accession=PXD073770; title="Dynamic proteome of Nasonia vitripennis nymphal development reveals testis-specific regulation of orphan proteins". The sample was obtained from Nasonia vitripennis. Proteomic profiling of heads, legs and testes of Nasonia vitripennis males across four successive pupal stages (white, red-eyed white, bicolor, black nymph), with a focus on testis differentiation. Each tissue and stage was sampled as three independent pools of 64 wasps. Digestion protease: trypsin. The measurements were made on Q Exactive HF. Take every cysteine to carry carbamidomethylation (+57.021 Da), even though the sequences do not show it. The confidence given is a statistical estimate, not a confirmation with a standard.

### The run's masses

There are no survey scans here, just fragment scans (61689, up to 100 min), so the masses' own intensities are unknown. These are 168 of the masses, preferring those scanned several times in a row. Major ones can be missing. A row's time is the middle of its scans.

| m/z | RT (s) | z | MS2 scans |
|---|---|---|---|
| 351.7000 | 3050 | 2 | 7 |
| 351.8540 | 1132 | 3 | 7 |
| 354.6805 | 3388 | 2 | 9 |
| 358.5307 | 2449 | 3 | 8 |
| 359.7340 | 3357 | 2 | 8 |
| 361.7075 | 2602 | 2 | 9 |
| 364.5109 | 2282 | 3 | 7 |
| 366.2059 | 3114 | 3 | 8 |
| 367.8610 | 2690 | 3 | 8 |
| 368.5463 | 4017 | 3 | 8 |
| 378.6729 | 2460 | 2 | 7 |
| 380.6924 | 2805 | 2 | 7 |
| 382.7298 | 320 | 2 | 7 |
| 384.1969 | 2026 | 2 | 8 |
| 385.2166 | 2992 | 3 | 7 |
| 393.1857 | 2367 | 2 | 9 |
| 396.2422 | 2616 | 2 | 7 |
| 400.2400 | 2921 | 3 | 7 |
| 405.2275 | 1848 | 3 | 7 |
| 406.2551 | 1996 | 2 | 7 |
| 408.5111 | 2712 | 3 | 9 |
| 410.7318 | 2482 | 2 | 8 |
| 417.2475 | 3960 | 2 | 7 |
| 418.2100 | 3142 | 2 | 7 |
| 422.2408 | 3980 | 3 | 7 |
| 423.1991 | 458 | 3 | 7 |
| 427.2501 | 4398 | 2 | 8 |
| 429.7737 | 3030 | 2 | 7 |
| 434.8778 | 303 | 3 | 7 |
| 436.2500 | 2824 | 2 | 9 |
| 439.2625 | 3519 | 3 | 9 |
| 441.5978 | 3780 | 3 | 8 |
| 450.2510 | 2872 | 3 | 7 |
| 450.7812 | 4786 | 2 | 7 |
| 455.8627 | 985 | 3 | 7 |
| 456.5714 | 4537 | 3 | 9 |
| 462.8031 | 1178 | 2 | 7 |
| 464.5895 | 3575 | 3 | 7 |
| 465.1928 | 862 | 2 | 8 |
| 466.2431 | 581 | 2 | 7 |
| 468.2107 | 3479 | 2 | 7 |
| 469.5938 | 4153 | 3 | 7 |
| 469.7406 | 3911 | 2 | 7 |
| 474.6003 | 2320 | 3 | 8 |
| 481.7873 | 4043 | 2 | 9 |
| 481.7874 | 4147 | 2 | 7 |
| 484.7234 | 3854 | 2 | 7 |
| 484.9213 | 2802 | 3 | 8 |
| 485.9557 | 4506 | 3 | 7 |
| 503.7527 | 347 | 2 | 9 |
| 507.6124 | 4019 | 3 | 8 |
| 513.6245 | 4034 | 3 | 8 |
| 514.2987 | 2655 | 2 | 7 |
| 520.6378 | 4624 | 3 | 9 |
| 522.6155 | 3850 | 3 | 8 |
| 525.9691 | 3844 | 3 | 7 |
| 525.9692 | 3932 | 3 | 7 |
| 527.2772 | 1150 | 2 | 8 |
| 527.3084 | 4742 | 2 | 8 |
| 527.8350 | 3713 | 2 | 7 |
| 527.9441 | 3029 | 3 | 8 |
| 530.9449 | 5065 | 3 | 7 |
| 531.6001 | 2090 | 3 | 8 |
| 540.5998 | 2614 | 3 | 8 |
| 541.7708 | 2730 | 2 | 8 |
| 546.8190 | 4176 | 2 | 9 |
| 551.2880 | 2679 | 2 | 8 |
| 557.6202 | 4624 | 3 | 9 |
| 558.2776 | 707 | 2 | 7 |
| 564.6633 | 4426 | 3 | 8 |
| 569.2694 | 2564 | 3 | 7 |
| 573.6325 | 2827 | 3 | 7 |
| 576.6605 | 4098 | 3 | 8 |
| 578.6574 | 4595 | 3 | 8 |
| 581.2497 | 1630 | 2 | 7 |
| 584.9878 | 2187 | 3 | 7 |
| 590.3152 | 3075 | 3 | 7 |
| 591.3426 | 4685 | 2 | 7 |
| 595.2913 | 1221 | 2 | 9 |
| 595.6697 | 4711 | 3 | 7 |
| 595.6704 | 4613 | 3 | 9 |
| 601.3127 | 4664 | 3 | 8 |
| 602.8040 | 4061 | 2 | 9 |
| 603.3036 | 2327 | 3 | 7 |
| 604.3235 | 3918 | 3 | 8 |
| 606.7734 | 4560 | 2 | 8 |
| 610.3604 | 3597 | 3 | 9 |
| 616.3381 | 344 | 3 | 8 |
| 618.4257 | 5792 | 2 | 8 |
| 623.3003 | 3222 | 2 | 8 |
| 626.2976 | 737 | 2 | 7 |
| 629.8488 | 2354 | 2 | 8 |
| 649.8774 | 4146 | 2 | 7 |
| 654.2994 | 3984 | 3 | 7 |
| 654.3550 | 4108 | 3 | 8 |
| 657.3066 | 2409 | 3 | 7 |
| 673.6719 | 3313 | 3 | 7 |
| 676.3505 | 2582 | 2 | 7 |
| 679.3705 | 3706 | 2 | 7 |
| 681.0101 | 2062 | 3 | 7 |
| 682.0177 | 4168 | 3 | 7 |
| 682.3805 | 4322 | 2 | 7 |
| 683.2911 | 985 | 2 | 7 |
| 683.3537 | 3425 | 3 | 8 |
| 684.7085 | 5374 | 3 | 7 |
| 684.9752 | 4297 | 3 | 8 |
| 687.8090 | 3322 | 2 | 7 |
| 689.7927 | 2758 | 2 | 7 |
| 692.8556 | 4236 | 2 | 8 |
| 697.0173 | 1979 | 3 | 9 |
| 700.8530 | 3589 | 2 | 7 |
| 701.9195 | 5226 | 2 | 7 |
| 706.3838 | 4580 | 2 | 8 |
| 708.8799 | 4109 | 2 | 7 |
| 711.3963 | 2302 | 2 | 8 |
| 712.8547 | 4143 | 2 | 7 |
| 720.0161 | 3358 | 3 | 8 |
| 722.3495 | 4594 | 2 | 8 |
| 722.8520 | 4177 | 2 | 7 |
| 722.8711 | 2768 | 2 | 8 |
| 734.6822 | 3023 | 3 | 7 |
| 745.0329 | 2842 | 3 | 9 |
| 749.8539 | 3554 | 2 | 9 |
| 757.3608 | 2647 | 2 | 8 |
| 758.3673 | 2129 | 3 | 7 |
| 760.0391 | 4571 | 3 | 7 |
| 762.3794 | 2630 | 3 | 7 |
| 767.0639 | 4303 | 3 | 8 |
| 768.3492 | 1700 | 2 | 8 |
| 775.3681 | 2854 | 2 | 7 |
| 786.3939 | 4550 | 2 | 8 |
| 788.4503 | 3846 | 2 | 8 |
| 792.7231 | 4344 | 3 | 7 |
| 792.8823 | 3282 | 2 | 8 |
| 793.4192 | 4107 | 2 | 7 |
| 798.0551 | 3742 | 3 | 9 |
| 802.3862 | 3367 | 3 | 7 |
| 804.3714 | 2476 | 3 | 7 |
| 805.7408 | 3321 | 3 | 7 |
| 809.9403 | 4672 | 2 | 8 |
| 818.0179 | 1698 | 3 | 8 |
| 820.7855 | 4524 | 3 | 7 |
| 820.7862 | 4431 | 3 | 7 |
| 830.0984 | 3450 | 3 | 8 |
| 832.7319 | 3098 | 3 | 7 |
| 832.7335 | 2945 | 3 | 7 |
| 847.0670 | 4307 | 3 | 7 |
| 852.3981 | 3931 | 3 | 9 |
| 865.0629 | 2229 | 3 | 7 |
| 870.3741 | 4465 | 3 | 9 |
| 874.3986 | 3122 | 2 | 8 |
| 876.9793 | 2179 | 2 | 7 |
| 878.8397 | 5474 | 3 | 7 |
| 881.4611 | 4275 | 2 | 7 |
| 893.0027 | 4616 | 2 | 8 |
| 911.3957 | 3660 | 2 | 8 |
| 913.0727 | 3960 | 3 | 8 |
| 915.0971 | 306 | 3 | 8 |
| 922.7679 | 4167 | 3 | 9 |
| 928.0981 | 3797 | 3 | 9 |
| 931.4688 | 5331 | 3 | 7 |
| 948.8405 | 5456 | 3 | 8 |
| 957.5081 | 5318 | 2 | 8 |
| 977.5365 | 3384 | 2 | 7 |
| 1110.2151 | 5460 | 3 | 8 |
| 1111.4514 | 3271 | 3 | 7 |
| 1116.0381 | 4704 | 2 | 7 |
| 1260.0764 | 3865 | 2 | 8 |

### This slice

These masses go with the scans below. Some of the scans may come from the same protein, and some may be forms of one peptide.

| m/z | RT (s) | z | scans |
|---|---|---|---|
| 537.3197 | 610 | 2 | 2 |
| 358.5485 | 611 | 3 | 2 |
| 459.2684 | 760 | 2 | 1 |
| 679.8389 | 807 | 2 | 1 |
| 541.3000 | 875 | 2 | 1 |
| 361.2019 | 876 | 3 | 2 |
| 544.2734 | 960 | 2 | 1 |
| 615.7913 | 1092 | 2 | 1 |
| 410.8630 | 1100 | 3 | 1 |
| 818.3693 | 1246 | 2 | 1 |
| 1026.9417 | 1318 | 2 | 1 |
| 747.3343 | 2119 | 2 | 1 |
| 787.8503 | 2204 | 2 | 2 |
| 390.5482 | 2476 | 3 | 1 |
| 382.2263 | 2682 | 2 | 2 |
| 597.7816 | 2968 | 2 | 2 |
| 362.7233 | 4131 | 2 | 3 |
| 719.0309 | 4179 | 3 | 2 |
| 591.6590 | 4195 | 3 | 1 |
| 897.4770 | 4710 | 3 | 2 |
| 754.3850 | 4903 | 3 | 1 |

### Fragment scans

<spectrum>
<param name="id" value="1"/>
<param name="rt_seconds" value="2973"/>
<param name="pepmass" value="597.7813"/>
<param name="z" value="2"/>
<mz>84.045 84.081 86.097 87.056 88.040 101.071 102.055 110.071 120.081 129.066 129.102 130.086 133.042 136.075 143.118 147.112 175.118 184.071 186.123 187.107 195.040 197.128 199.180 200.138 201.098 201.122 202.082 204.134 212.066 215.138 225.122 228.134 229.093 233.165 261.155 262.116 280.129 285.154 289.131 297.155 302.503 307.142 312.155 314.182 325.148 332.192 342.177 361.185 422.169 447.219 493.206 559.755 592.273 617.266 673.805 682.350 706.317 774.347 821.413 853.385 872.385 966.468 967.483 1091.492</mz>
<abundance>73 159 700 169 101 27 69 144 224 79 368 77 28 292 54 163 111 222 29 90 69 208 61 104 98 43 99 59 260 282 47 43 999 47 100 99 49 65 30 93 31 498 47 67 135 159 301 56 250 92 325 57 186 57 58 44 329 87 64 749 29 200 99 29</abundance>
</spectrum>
What each peak is:
ion	m/z
y1 +K	147.112
y2 +C	307.142
y3 +D	422.169
y4 +A	493.206
y5 +V	592.273
y6 +N	706.317
y7 +F	853.385
y8 +I	966.468
b2 +NN	229.093
b3 +I	342.177
y1-H2O	129.102
y1-NH3	130.086
y2-H2O	289.131
b2-NH3	212.066
b3-NH3	325.148
a1	87.056
a2	201.098
a3	314.182
int(NI-CO)	200.138
int(NI)	228.134
int(FN)	262.116
int(NVA)	285.154
int(FNV)	361.185
Imm-K-NH3	84.081
Imm-L/I	86.097
Imm-D	88.040
Imm-F	120.081
Imm-C(cam)	133.042
Putative peptide: NNIFNVADCK
Confidence: 99%
Alternative assignments: none
Source protein: Eukaryotic translation initiation factor 3 subunit B (A0A7M7GFP2)

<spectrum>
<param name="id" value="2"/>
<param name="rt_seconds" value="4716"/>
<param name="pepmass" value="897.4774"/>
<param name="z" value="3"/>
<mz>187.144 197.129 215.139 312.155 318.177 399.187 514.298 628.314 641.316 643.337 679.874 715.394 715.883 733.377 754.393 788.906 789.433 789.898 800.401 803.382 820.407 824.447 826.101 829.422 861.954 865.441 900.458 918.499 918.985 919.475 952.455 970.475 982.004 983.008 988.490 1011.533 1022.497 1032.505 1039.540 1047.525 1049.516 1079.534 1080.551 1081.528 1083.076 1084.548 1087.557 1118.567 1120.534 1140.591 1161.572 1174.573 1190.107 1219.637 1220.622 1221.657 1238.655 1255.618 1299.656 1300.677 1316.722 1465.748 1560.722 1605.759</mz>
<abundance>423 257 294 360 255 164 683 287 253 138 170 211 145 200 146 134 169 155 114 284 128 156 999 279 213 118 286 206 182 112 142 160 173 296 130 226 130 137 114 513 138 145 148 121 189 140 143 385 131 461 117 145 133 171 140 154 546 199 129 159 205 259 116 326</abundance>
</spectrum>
What each peak is:
ion	m/z
y3 +GNK	318.177
y5 +PV	514.298
y6 +E	643.337
y7 +W	829.422
y8 +A	900.458
y9 +F	1047.525
y10 +A	1118.567
y11 +H	1255.618
y11²⁺	628.314
y13 +PI	1465.748
y13²⁺	733.377
y15²⁺ +KE	861.954
y16²⁺ +I	918.499
y17²⁺ +E	983.008
y18²⁺ +L	1039.540
y19²⁺ +S	1083.076
y20²⁺ +D	1140.591
y21²⁺ +V	1190.107
y22²⁺ +P	1238.655
y22³⁺	826.101
b2 +LT	215.139
y14-H2O²⁺	788.906
b2-H2O	197.129
b19-NH3²⁺	1080.551
a2	187.144
int(PVD)	312.155
int(PVDS)	399.187
int(PVDSLE)	641.316
Putative peptide: LTPVDSLEIKEPIHAFAWEPVGNK
Confidence: 99%
Alternative assignments: none
Source protein: Eukaryotic translation initiation factor 3 subunit B (A0A7M7GFP2)

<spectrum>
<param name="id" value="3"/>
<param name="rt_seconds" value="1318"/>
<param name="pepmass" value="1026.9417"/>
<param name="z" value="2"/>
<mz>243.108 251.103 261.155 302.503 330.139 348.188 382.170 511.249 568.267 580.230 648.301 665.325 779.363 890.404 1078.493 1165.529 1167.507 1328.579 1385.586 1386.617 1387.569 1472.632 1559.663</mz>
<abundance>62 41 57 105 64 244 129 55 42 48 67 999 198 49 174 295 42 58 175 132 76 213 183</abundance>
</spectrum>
What each peak is:
ion	m/z
y2 +NK	261.155
y3 +S	348.188
y4 +Y	511.249
y5 +G	568.267
y6 +P	665.325
y7 +N	779.363
y10 +GNQ	1078.493
y11 +S	1165.529
y12 +Y	1328.579
y13 +G	1385.586
y14 +S	1472.632
y15 +S	1559.663
b2 +YS	251.103
b5 +NQS	580.230
b13	1387.569
y6-NH3	648.301
y8-NH3	890.404
int(NQ)	243.108
int(SNQ)	330.139
Putative peptide: YSNQSSGYSGNQNPGYSNK isolated at M+1
Confidence: 99%
Alternative assignments: none
Source protein: Protein FAM98A (100124114, A0A7M7TE83)

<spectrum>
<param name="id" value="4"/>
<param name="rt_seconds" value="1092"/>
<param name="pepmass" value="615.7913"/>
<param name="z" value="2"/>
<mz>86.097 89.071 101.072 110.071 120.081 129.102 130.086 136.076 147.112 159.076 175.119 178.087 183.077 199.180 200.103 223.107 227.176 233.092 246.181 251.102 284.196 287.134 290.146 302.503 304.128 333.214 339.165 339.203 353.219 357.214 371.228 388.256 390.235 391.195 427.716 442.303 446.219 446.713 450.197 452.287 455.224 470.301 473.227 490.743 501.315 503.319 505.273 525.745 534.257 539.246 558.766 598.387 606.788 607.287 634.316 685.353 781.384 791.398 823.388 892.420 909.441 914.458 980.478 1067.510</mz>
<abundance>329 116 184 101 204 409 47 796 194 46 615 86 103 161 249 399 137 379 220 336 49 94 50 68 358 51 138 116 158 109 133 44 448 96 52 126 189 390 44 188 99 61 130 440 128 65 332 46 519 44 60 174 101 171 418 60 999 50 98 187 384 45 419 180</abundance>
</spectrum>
What each peak is:
ion	m/z
y1 +R	175.119
y2 +D	290.146
y4 +SK	505.273
y5 +E	634.316
y6 +F	781.384
y6²⁺	391.195
y7 +Q	909.441
y7²⁺	455.224
y8 +A	980.478
y8²⁺	490.743
y9 +S	1067.510
y9²⁺	534.257
b2 +YS	251.102
b4 +AQ	450.197
y7-NH3	892.420
y7-H2O²⁺	446.219
y7-NH3²⁺	446.713
y9-NH3²⁺	525.745
b2-H2O	233.092
b3-H2O	304.128
a2	223.107
parent-H2O²⁺	606.788
int(SA)	159.076
int(AQ)	200.103
int(SAQ)	287.134
Imm-Q	101.072
Imm-F	120.081
Imm-Y	136.076
Putative peptide: YSAQFESKDR
Confidence: 99%
Alternative assignments: none
Source protein: Eukaryotic translation initiation factor 3 subunit B (A0A7M7GFP2)

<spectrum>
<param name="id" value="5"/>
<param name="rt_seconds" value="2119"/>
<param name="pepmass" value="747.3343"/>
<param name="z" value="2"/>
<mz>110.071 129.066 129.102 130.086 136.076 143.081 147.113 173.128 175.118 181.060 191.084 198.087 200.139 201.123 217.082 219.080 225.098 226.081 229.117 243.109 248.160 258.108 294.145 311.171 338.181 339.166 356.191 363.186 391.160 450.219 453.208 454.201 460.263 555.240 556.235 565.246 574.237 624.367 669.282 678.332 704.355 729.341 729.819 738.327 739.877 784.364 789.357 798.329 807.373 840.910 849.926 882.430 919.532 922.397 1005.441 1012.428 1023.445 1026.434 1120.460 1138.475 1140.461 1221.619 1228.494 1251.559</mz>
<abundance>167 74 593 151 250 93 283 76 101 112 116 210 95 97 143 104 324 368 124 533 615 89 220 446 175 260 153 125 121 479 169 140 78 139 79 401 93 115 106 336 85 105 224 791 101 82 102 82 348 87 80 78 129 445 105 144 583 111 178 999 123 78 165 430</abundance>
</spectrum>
What each peak is:
ion	m/z
y1 +K	147.113
y2 +T	248.160
y3 +D	363.186
y4 +S	450.219
y5 +D	565.246
y6 +L	678.332
y7 +E	807.373
y8 +D	922.397
y9 +T	1023.445
y10 +D	1138.475
y11 +I	1251.559
b2 +QN	243.109
b3 +I	356.191
y1-H2O	129.102
y1-NH3	130.086
y7-H2O	789.357
y9-H2O	1005.441
y10-H2O	1120.460
b2-H2O	225.098
b2-NH3	226.081
b3-H2O	338.181
b3-NH3	339.166
b4-H2O	453.208
b5-NH3	555.240
b6-H2O	669.282
b7-H2O	798.329
b9-H2O	1026.434
b11-H2O	1228.494
parent-H2O²⁺	738.327
int(ID-CO)	201.123
int(DT)	217.082
int(ID)	229.117
Putative peptide: QNIDTDELDSDTK
Confidence: 99%
Alternative assignments: none
Source protein: Eukaryotic translation initiation factor 3 subunit B (A0A7M7GFP2)

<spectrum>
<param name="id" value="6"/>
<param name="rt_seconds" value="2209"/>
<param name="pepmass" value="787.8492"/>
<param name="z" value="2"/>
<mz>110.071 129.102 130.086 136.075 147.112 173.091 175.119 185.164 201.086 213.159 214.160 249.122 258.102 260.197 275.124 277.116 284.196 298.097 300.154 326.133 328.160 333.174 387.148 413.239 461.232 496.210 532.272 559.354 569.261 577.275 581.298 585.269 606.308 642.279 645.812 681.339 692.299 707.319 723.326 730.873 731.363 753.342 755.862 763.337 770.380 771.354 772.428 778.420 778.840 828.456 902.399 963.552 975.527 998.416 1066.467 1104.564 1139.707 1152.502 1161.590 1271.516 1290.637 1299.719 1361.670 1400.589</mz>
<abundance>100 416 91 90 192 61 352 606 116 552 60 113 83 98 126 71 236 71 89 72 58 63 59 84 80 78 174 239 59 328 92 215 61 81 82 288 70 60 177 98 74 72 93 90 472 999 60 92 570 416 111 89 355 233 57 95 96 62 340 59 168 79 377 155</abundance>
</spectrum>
What each peak is:
ion	m/z
y1 +R	175.119
y4 +CIE	577.275
y5 +D	692.299
y6 +A	763.337
y9²⁺ +SYR	585.269
y11²⁺ +FE	723.326
b2 +EF	277.116
b8	998.416
b10 +CI	1271.516
b11 +E	1400.589
y7-NH3	902.399
y9-NH3	1152.502
a2	249.122
parent-H2O²⁺	778.840
Imm-Y	136.075
Putative peptide: EFESYRADCIER
Confidence: 99%
Alternative assignments: none
Source protein: Eukaryotic translation initiation factor 3 subunit B (A0A7M7GFP2)
Looks chimeric with: IVAEGEFGPDGNKIK/2 at m/z 787.41, with y1 147.112, b2 213.159, y2 260.197, b3 284.196, b4 413.239, y5 559.354, y8 828.456, y9 975.527, y10 1104.564, y11 1161.590, y13 1361.670

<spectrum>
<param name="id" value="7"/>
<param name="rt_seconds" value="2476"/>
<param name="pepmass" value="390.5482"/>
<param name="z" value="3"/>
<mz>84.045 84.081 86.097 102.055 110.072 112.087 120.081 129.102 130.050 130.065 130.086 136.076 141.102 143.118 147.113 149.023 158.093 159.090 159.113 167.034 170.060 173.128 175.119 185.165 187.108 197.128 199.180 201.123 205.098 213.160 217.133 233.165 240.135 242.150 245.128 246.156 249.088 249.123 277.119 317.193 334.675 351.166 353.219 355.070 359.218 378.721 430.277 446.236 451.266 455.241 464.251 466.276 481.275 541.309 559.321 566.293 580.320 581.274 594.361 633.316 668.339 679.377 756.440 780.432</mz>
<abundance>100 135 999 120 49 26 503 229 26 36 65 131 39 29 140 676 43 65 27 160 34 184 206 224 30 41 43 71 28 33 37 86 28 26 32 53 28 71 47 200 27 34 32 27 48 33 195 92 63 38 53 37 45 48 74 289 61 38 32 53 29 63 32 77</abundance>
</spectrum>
What each peak is:
ion	m/z
y1 +R	175.119
y3 +YK	466.276
y4 +N	580.320
y6 +SL	780.432
y7²⁺ +E	455.241
y1-NH3	158.093
y7-H2O²⁺	446.236
a2	233.165
Imm-E-H2O	84.045
Imm-K-NH3	84.081
Imm-L/I	86.097
Imm-E	102.055
Imm-R-NH3	112.087
Imm-F	120.081
Imm-Y	136.076
Putative peptide: LFESLNYKR
Confidence: 99%
Alternative assignments: none
Source protein: N-acetyltransferase domain-containing protein (A0A7M7QU12)

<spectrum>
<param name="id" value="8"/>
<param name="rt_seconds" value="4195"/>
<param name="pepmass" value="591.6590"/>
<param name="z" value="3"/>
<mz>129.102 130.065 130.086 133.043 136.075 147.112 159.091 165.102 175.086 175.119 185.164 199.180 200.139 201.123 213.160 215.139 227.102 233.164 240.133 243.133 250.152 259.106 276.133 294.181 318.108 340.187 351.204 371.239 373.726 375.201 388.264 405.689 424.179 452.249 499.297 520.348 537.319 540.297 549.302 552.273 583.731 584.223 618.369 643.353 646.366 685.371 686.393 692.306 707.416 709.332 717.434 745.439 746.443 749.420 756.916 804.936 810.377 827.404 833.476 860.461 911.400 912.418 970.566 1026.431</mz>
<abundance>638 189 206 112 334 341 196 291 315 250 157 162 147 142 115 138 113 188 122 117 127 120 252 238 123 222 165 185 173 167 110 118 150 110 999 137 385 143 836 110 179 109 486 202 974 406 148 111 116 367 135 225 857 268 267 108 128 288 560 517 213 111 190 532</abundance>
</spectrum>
What each peak is:
ion	m/z
y1 +K	147.112
y2 +F	294.181
y4 +LL	520.348
y6 +PE	746.443
y6²⁺	373.726
y7 +S	833.476
y12²⁺	685.371
y13²⁺ +K	749.420
b2 +FQ	276.133
b7	827.404
y1-H2O	129.102
y1-NH3	130.086
b2-NH3	259.106
b7-NH3	810.377
b7-NH3²⁺	405.689
int(PEL)	340.187
int(PPDN)	424.179
Putative peptide: FQKPPDNISPELLFK
Confidence: 99%
Alternative assignments: none
Source protein: Protein FAM98A (100124114, A0A7M7TE83)

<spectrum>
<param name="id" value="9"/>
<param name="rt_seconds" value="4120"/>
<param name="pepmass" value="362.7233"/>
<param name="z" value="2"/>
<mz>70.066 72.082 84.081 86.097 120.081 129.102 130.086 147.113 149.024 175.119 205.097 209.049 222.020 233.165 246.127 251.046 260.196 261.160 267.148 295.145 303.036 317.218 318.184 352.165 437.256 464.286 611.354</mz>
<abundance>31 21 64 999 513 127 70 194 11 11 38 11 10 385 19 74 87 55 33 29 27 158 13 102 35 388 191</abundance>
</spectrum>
What each peak is: -
Putative peptide: none found

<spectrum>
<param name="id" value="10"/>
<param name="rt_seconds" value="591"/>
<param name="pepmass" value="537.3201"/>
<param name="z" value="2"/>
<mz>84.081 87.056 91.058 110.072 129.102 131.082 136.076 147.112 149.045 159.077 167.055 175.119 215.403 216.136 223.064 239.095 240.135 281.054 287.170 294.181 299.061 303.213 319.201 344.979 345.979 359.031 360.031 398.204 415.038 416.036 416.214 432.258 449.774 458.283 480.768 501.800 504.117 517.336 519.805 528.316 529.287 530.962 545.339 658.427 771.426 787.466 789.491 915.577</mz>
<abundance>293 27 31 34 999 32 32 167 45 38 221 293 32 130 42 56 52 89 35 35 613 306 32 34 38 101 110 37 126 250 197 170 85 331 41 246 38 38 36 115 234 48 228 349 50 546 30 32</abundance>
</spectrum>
What each peak is:
ion	m/z
y1 +R	175.119
y2 +K	303.213
y3 +E	432.258
y4 +I	545.339
y5 +L	658.427
y6 +E	787.466
y7²⁺ +K	458.283
y8²⁺ +S	501.800
b2 +AS	159.077
b3 +K	287.170
b4 +E	416.214
b7 +LIE	771.426
y7-NH3²⁺	449.774
b4-H2O	398.204
a2	131.082
parent-H2O²⁺	528.316
int(SK)	216.136
Imm-K-NH3	84.081
Putative peptide: ASKELIEKR
Confidence: 99%
Alternative assignments: none
Source protein: Eukaryotic translation initiation factor 3 subunit B (A0A7M7GFP2)

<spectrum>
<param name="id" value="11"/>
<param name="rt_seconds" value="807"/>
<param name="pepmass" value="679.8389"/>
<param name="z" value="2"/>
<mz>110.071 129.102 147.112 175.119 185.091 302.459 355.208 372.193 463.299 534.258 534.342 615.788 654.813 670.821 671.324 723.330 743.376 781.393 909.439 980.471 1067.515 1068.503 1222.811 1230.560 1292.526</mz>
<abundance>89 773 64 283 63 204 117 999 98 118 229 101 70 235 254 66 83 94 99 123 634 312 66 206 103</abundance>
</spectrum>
Relative to scan 4, this peptide measures about 128.10 Da heavier. The peaks in common include scan 4's y1, y6, y7, y8, y9 and y9²⁺.
What each peak is:
ion	m/z
y1 +R	175.119
y6	781.393
y7 +Q	909.439
y8 +A	980.471
y9 +S	1067.515
y9²⁺	534.258
y10 +Y	1230.560
y10²⁺	615.788
parent-H2O²⁺	670.821
parent-NH3²⁺	671.324
Putative peptide: KYSAQFESKDR
Confidence: 99%
Alternative assignments: none
Source protein: Eukaryotic translation initiation factor 3 subunit B (A0A7M7GFP2)

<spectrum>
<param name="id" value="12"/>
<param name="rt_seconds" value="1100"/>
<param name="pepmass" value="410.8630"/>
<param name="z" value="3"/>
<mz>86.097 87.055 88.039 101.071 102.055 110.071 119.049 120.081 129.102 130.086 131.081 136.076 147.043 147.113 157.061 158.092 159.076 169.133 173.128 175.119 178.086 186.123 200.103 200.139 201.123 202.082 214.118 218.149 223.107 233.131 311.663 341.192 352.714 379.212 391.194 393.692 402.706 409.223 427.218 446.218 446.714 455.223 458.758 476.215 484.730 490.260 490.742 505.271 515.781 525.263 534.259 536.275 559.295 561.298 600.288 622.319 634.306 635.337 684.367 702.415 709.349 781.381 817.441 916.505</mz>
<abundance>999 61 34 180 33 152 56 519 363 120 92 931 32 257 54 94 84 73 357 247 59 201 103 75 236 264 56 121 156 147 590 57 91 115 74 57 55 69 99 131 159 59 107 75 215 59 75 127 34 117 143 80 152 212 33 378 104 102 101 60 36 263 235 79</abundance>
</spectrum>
Same neutral mass as scan 4, at another charge and at about the same time. Shared peaks include scan 4's y1, y4, y6, y6²⁺, y7²⁺, y8²⁺ and y9²⁺.
What each peak is:
ion	m/z
y1 +R	175.119
y4 +SKD	505.271
y6 +FE	781.381
y6²⁺	391.194
y7²⁺ +Q	455.223
y8²⁺ +A	490.742
y9²⁺ +S	534.259
y1-NH3	158.092
y7-H2O²⁺	446.218
y7-NH3²⁺	446.714
a2	223.107
int(AQFE)	476.215
Imm-D	88.039
Imm-Q	101.071
Imm-E	102.055
Imm-F	120.081
Imm-Y	136.076
Putative peptide: YSAQFESKDR
Confidence: 99%
Alternative assignments: none
Source protein: Eukaryotic translation initiation factor 3 subunit B (A0A7M7GFP2)

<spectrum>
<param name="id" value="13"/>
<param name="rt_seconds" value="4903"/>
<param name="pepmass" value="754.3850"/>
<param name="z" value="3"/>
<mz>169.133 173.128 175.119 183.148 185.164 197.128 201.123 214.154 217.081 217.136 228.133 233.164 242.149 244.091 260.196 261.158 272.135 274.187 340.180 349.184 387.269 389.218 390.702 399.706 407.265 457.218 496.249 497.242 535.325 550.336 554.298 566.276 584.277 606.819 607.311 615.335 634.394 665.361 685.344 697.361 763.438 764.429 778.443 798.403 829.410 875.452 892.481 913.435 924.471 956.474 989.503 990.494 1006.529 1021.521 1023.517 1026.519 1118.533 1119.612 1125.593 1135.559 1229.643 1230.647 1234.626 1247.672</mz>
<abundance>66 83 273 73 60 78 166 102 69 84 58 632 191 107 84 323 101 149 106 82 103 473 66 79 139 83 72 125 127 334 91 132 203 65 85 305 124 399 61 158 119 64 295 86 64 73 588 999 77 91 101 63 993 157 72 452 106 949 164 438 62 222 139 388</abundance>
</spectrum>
What each peak is:
ion	m/z
y1 +R	175.119
y8	892.481
y9 +N	1006.529
y10 +E	1135.559
b10	1125.593
y8-NH3	875.452
y9-NH3	989.503
y10-NH3	1118.533
b6-NH3	584.277
b7-NH3	697.361
b7-NH3²⁺	349.184
Putative peptide: GKAWGTLYFTENFTDALVAR isolated at M+1
Confidence: 50%
Alternative assignments: none
Source protein: ABC transporter G family member 20 (A0A7M7QH09), if the peptide is right

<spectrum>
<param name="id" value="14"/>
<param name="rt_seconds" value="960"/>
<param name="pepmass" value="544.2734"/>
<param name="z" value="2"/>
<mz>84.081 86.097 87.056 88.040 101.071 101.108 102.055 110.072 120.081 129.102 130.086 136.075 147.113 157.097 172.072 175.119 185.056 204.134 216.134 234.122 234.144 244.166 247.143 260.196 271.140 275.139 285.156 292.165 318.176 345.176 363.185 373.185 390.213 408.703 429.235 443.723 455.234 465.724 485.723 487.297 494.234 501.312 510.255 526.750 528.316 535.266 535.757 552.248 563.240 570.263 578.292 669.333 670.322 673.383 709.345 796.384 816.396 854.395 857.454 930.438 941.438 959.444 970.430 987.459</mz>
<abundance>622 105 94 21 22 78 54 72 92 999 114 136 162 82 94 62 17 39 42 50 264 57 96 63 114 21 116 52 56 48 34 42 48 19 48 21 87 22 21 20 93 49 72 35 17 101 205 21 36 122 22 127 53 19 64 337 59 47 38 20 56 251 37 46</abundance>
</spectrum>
Against scan 11, the neutral mass is about 271.13 Da lighter. Moved by the same mass: that scan's y6 to 510.255 (y4 here), y8 to 709.345 (y6 here), y9 to 796.384 (y7 here), y10 to 959.444 (y8 here).
What each peak is:
ion	m/z
y1 +K	147.113
y2 +S	234.144
y3 +E	363.185
y4 +F	510.255
y6 +AQ	709.345
y7 +S	796.384
y8 +Y	959.444
b2 +KY	292.165
b5 +SAQ	578.292
b7 +FE	854.395
b8 +S	941.438
y1-H2O	129.102
y1-NH3	130.086
y2-H2O	216.134
y3-H2O	345.176
b2-NH3	275.139
a1	101.108
parent-H2O²⁺	535.266
parent-NH3²⁺	535.757
Imm-K-NH3	84.081
Imm-Q	101.071
Imm-E	102.055
Imm-F	120.081
Imm-Y	136.075
Putative peptide: KYSAQFESK
Confidence: 99%
Alternative assignments: none
Source protein: Eukaryotic translation initiation factor 3 subunit B (A0A7M7GFP2)

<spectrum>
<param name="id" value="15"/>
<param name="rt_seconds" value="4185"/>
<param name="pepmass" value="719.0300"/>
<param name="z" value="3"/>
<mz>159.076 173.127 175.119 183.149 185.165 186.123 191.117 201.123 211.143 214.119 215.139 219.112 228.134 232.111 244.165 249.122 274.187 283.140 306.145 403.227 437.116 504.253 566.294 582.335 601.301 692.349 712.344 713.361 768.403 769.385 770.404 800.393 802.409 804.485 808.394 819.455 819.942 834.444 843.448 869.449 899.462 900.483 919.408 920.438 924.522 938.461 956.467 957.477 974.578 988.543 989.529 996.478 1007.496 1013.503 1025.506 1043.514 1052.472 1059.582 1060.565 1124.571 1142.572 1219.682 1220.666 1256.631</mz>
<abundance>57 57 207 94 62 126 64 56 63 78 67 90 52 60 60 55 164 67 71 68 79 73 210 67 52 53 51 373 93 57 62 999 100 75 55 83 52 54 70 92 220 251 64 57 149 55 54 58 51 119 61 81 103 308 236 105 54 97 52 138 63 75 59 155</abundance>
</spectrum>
What each peak is:
ion	m/z
y1 +R	175.119
y2 +V	274.187
y3 +E	403.227
y4 +Y	566.294
y5 +F	713.361
y6 +S	800.393
y7 +V	899.462
y8 +N	1013.503
b2 +FA	219.112
b5 +IIH	582.335
b7 +GE	768.403
b8 +T	869.449
b10 +SS	1043.514
b11 +V	1142.572
b12 +N	1256.631
y8-NH3	996.478
b9-H2O	938.461
b10-H2O	1025.506
b11-H2O	1124.571
a2	191.117
int(VN-CO)	186.123
int(VN)	214.119
Putative peptide: FAIIHGETSSVNVSFYEVR
Confidence: 99%
Alternative assignments: none
Source protein: Eukaryotic translation initiation factor 3 subunit B (A0A7M7GFP2)

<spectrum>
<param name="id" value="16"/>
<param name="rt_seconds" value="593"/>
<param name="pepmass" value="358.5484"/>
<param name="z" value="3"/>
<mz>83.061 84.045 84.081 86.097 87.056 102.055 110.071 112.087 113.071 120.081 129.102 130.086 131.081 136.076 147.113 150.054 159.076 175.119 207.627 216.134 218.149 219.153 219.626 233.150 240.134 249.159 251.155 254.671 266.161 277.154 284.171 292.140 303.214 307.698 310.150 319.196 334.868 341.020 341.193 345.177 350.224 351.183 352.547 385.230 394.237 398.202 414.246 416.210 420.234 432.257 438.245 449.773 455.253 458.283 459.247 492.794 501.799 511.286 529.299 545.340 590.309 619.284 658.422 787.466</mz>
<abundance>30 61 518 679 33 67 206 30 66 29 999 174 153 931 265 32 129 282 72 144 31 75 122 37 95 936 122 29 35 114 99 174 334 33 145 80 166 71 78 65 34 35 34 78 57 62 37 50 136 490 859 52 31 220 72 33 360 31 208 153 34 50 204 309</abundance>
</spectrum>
Same neutral mass as scan 10, in a different charge state and at about the same time. The peaks in common include scan 10's y1, y2, y3, y4, y5, y6, y7²⁺ and y8²⁺.
What each peak is:
ion	m/z
y1 +R	175.119
y2 +K	303.214
y3 +E	432.257
y4 +I	545.340
y5 +L	658.422
y6 +E	787.466
y6²⁺	394.237
y7²⁺ +K	458.283
y8²⁺ +S	501.799
y8³⁺	334.868
b2 +AS	159.076
b4 +KE	416.210
b5 +L	529.299
y3-H2O	414.246
y3-H2O²⁺	207.627
y6-H2O²⁺	385.230
y7-NH3²⁺	449.773
y8-H2O²⁺	492.794
b4-H2O	398.202
b5-H2O	511.286
a2	131.081
parent-H2O³⁺	352.547
int(SKE)	345.177
Imm-E-H2O	84.045
Imm-K-NH3	84.081
Imm-L/I	86.097
Imm-E	102.055
Imm-R-NH3	112.087
Putative peptide: ASKELIEKR
Confidence: 99%
Alternative assignments: none
Source protein: Eukaryotic translation initiation factor 3 subunit B (A0A7M7GFP2)

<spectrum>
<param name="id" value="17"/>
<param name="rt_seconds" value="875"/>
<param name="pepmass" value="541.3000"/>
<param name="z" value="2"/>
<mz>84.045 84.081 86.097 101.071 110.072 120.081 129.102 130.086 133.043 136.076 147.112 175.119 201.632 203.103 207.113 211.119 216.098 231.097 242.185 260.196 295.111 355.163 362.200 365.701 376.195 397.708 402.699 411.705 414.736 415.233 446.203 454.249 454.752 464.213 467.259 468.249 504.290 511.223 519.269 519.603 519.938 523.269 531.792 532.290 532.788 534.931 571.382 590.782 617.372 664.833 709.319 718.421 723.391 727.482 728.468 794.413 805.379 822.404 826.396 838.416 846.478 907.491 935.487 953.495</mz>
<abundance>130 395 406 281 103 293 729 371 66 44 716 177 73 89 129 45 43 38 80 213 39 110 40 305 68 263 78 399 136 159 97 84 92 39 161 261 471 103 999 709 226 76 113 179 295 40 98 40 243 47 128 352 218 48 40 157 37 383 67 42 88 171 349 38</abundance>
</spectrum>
What each peak is:
ion	m/z
y1 +K	147.112
y2 +L	260.196
y5 +PTL	571.382
y6 +R	727.482
b4	511.223
b6 +PT	709.319
b6²⁺	355.163
b7 +L	822.404
b7²⁺	411.705
b8 +L	935.487
b8²⁺	468.249
y1-H2O	129.102
y1-NH3	130.086
y2-H2O	242.185
b7-NH3	805.379
b7-H2O²⁺	402.699
a1	133.043
a7	794.413
a8	907.491
parent-H2O²⁺	532.290
parent-NH3²⁺	532.788
Imm-K-NH3	84.081
Imm-L/I	86.097
Imm-H	110.072
Putative peptide: CGHRPTLLK
Confidence: 99%
Alternative assignments: none
Source protein: Eukaryotic translation initiation factor 3 subunit B (A0A7M7GFP2)

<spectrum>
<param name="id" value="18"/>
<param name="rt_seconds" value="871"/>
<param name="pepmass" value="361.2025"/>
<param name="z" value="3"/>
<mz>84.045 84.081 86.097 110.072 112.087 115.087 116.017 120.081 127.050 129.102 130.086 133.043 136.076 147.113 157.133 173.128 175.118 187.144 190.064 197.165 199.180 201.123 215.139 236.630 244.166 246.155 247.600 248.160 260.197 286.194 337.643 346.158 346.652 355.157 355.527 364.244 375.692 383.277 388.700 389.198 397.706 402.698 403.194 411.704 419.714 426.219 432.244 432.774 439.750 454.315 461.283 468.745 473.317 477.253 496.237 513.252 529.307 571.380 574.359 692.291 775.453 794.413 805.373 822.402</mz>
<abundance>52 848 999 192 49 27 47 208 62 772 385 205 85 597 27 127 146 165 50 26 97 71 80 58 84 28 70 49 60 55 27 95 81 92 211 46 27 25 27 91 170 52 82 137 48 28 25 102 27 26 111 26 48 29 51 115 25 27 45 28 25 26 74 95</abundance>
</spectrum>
The same neutral mass as scan 17, in a different charge state and at about the same time. Recurring here: scan 17's b7, b7²⁺, y1, y2 and y5.
What each peak is:
ion	m/z
y1 +K	147.113
y2 +L	260.197
y3²⁺ +L	187.144
y5 +PT	571.380
y5²⁺	286.194
y6²⁺ +R	364.244
y7²⁺ +H	432.774
y8²⁺ +G	461.283
b7	822.402
b7²⁺	411.704
y1-H2O	129.102
y1-NH3	130.086
b4-NH3²⁺	247.600
b6-NH3	692.291
b6-H2O²⁺	346.158
b6-NH3²⁺	346.652
b7-NH3	805.373
b7-H2O²⁺	402.698
b7-NH3²⁺	403.194
a1	133.043
a2	190.064
parent-NH3³⁺	355.527
int(TL)	215.139
Imm-K-NH3	84.081
Imm-L/I	86.097
Imm-H	110.072
Imm-R-NH3	112.087
Putative peptide: CGHRPTLLK
Confidence: 99%
Alternative assignments: none
Source protein: Eukaryotic translation initiation factor 3 subunit B (A0A7M7GFP2)

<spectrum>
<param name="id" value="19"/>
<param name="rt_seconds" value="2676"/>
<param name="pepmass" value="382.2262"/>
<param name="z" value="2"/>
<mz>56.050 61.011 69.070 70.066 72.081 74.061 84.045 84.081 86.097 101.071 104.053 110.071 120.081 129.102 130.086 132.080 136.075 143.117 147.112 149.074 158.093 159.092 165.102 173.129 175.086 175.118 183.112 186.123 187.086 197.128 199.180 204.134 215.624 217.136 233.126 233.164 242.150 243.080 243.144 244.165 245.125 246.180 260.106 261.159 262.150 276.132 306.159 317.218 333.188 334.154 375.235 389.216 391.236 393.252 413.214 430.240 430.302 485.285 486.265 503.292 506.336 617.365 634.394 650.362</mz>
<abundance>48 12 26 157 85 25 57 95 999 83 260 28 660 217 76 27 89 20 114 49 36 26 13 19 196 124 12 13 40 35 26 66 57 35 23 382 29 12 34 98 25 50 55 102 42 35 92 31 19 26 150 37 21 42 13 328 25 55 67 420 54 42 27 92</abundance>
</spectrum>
What each peak is:
ion	m/z
y1 +R	175.118
y3 +TG	333.188
y5 +AV	503.292
y6 +F	650.362
b2 +IF	261.159
y1-NH3	158.093
y5-H2O	485.285
y5-NH3	486.265
y5-H2O²⁺	243.144
a2	233.164
Imm-V	72.081
Imm-T	74.061
Imm-L/I	86.097
Imm-F	120.081
Putative peptide: IFAVTGR
Confidence: 90%
Alternative assignments: none
Source protein: Protein-lysine N-methyltransferase SMYD4 (A0A7M7LUJ6)

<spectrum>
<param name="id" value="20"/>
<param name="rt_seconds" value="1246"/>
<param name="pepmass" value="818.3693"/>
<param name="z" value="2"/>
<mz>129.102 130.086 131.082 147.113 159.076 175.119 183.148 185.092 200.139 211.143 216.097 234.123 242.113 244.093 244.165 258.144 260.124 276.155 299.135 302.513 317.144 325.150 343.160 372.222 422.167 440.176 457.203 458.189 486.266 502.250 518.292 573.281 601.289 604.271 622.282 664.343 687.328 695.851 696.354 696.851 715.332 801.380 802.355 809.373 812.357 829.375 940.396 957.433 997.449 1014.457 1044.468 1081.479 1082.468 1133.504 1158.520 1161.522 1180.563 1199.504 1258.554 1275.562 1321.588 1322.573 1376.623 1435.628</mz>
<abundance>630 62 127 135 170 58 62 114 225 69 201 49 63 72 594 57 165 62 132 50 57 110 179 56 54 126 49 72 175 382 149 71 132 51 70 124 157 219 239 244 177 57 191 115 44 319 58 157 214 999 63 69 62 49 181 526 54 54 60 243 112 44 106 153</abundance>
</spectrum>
What each peak is:
ion	m/z
y1 +K	147.113
y2 +P	244.165
y3 +Q	372.222
y4 +N	486.266
y5 +D	601.289
y6 +N	715.332
y7 +N	829.375
y8 +Q	957.433
y9 +G	1014.457
y10 +F	1161.522
y11 +N	1275.562
y12 +T	1376.623
b2 +SA	159.076
b3 +T	260.124
b6 +TNF	622.282
y1-H2O	129.102
y1-NH3	130.086
y7-NH3	812.357
y8-NH3	940.396
y11-NH3	1258.554
b3-H2O	242.113
b4-H2O	343.160
b5-H2O	457.203
b5-NH3	458.189
b6-H2O	604.271
a2	131.082
parent-H2O²⁺	809.373
int(TN)	216.097
int(TTN-H2O)	299.135
int(TTN)	317.144
Putative peptide: SATTNFGQNNDNQPK
Confidence: 99%
Alternative assignments: none
Source protein: Protein FAM98A (100124114, A0A7M7TE83)

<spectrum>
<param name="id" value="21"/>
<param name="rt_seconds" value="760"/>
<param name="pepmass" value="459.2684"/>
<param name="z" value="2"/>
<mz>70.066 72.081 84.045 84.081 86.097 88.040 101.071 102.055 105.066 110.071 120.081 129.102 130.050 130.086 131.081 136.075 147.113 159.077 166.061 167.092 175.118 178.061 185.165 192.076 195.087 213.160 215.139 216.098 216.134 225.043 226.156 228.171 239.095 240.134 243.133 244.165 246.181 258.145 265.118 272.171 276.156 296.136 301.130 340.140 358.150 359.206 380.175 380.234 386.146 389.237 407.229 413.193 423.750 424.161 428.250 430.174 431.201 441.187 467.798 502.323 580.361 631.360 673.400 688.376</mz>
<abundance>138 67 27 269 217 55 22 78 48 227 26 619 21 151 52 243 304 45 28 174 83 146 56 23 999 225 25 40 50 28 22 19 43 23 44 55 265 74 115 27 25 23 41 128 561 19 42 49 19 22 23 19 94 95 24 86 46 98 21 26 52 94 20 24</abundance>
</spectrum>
Against scan 16, this peptide measures about 156.10 Da lighter. Shared peaks include scan 16's b2. Shifted by that mass: that scan's y2 to 147.113 (y1 here), y3 to 276.156 (y2 here), y4 to 389.237 (y3 here), y5 to 502.323 (y4 here), y6 to 631.360 (y5 here).
What each peak is:
ion	m/z
y1 +K	147.113
y2 +E	276.156
y3 +I	389.237
y4 +L	502.323
y5 +E	631.360
y6²⁺ +K	380.234
y7²⁺ +S	423.750
b2 +AS	159.077
y1-H2O	129.102
y1-NH3	130.086
y2-H2O	258.145
a2	131.081
Imm-E-H2O	84.045
Imm-K-NH3	84.081
Imm-L/I	86.097
Imm-E	102.055
Putative peptide: ASKELIEK
Confidence: 99%
Alternative assignments: none
Source protein: Eukaryotic translation initiation factor 3 subunit B (A0A7M7GFP2)

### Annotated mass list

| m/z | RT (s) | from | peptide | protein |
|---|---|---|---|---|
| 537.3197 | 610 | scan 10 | ASKELIEKR | Eukaryotic translation initiation factor 3 subunit B (A0A7M7GFP2) |
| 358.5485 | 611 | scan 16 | ASKELIEKR | Eukaryotic translation initiation factor 3 subunit B (A0A7M7GFP2) |
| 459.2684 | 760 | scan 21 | ASKELIEK | Eukaryotic translation initiation factor 3 subunit B (A0A7M7GFP2) |
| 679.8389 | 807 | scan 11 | KYSAQFESKDR | Eukaryotic translation initiation factor 3 subunit B (A0A7M7GFP2) |
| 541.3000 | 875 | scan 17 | CGHRPTLLK | Eukaryotic translation initiation factor 3 subunit B (A0A7M7GFP2) |
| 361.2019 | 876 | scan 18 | CGHRPTLLK | Eukaryotic translation initiation factor 3 subunit B (A0A7M7GFP2) |
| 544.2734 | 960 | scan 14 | KYSAQFESK | Eukaryotic translation initiation factor 3 subunit B (A0A7M7GFP2) |
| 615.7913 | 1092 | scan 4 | YSAQFESKDR | Eukaryotic translation initiation factor 3 subunit B (A0A7M7GFP2) |
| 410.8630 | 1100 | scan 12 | YSAQFESKDR | Eukaryotic translation initiation factor 3 subunit B (A0A7M7GFP2) |
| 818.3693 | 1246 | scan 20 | SATTNFGQNNDNQPK | Protein FAM98A (A0A7M7TE83) |
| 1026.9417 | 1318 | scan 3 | YSNQSSGYSGNQNPGYSNK isolated at M+1 | Protein FAM98A (A0A7M7TE83) |
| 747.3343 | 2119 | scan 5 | QNIDTDELDSDTK | Eukaryotic translation initiation factor 3 subunit B (A0A7M7GFP2) |
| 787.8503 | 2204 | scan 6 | EFESYRADCIER | Eukaryotic translation initiation factor 3 subunit B (A0A7M7GFP2) |
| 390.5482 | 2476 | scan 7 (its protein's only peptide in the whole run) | LFESLNYKR | N-acetyltransferase domain-containing protein (A0A7M7QU12) (rests on one peptide) |
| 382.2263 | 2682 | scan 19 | IFAVTGR | Protein-lysine N-methyltransferase SMYD4 (A0A7M7LUJ6) |
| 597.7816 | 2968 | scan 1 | NNIFNVADCK | Eukaryotic translation initiation factor 3 subunit B (A0A7M7GFP2) |
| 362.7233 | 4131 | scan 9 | unassigned | - |
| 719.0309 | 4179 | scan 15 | FAIIHGETSSVNVSFYEVR | Eukaryotic translation initiation factor 3 subunit B (A0A7M7GFP2) |
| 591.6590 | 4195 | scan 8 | FQKPPDNISPELLFK | Protein FAM98A (A0A7M7TE83) |
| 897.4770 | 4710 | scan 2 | LTPVDSLEIKEPIHAFAWEPVGNK | Eukaryotic translation initiation factor 3 subunit B (A0A7M7GFP2) |
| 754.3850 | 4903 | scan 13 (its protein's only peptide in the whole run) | GKAWGTLYFTENFTDALVAR isolated at M+1 (uncertain) | ABC transporter G family member 20 (A0A7M7QH09), if the peptide is right (rests on one peptide) |

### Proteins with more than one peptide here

- Scans 1, 2, 4, 5, 6, 10, 11, 12, 14, 15, 16, 17, 18 and 21: 11 peptides of Eukaryotic translation initiation factor 3 subunit B (A0A7M7GFP2). These scans cover residues 381-390, 446-497, 619-629, 635-643, 649-660 and 673-685 of its 704 residues.
- Scans 3, 8 and 20: 3 peptides of Protein FAM98A (100124114, A0A7M7TE83). These scans cover residues 153-167, 365-379 and 397-415 of its 531 residues.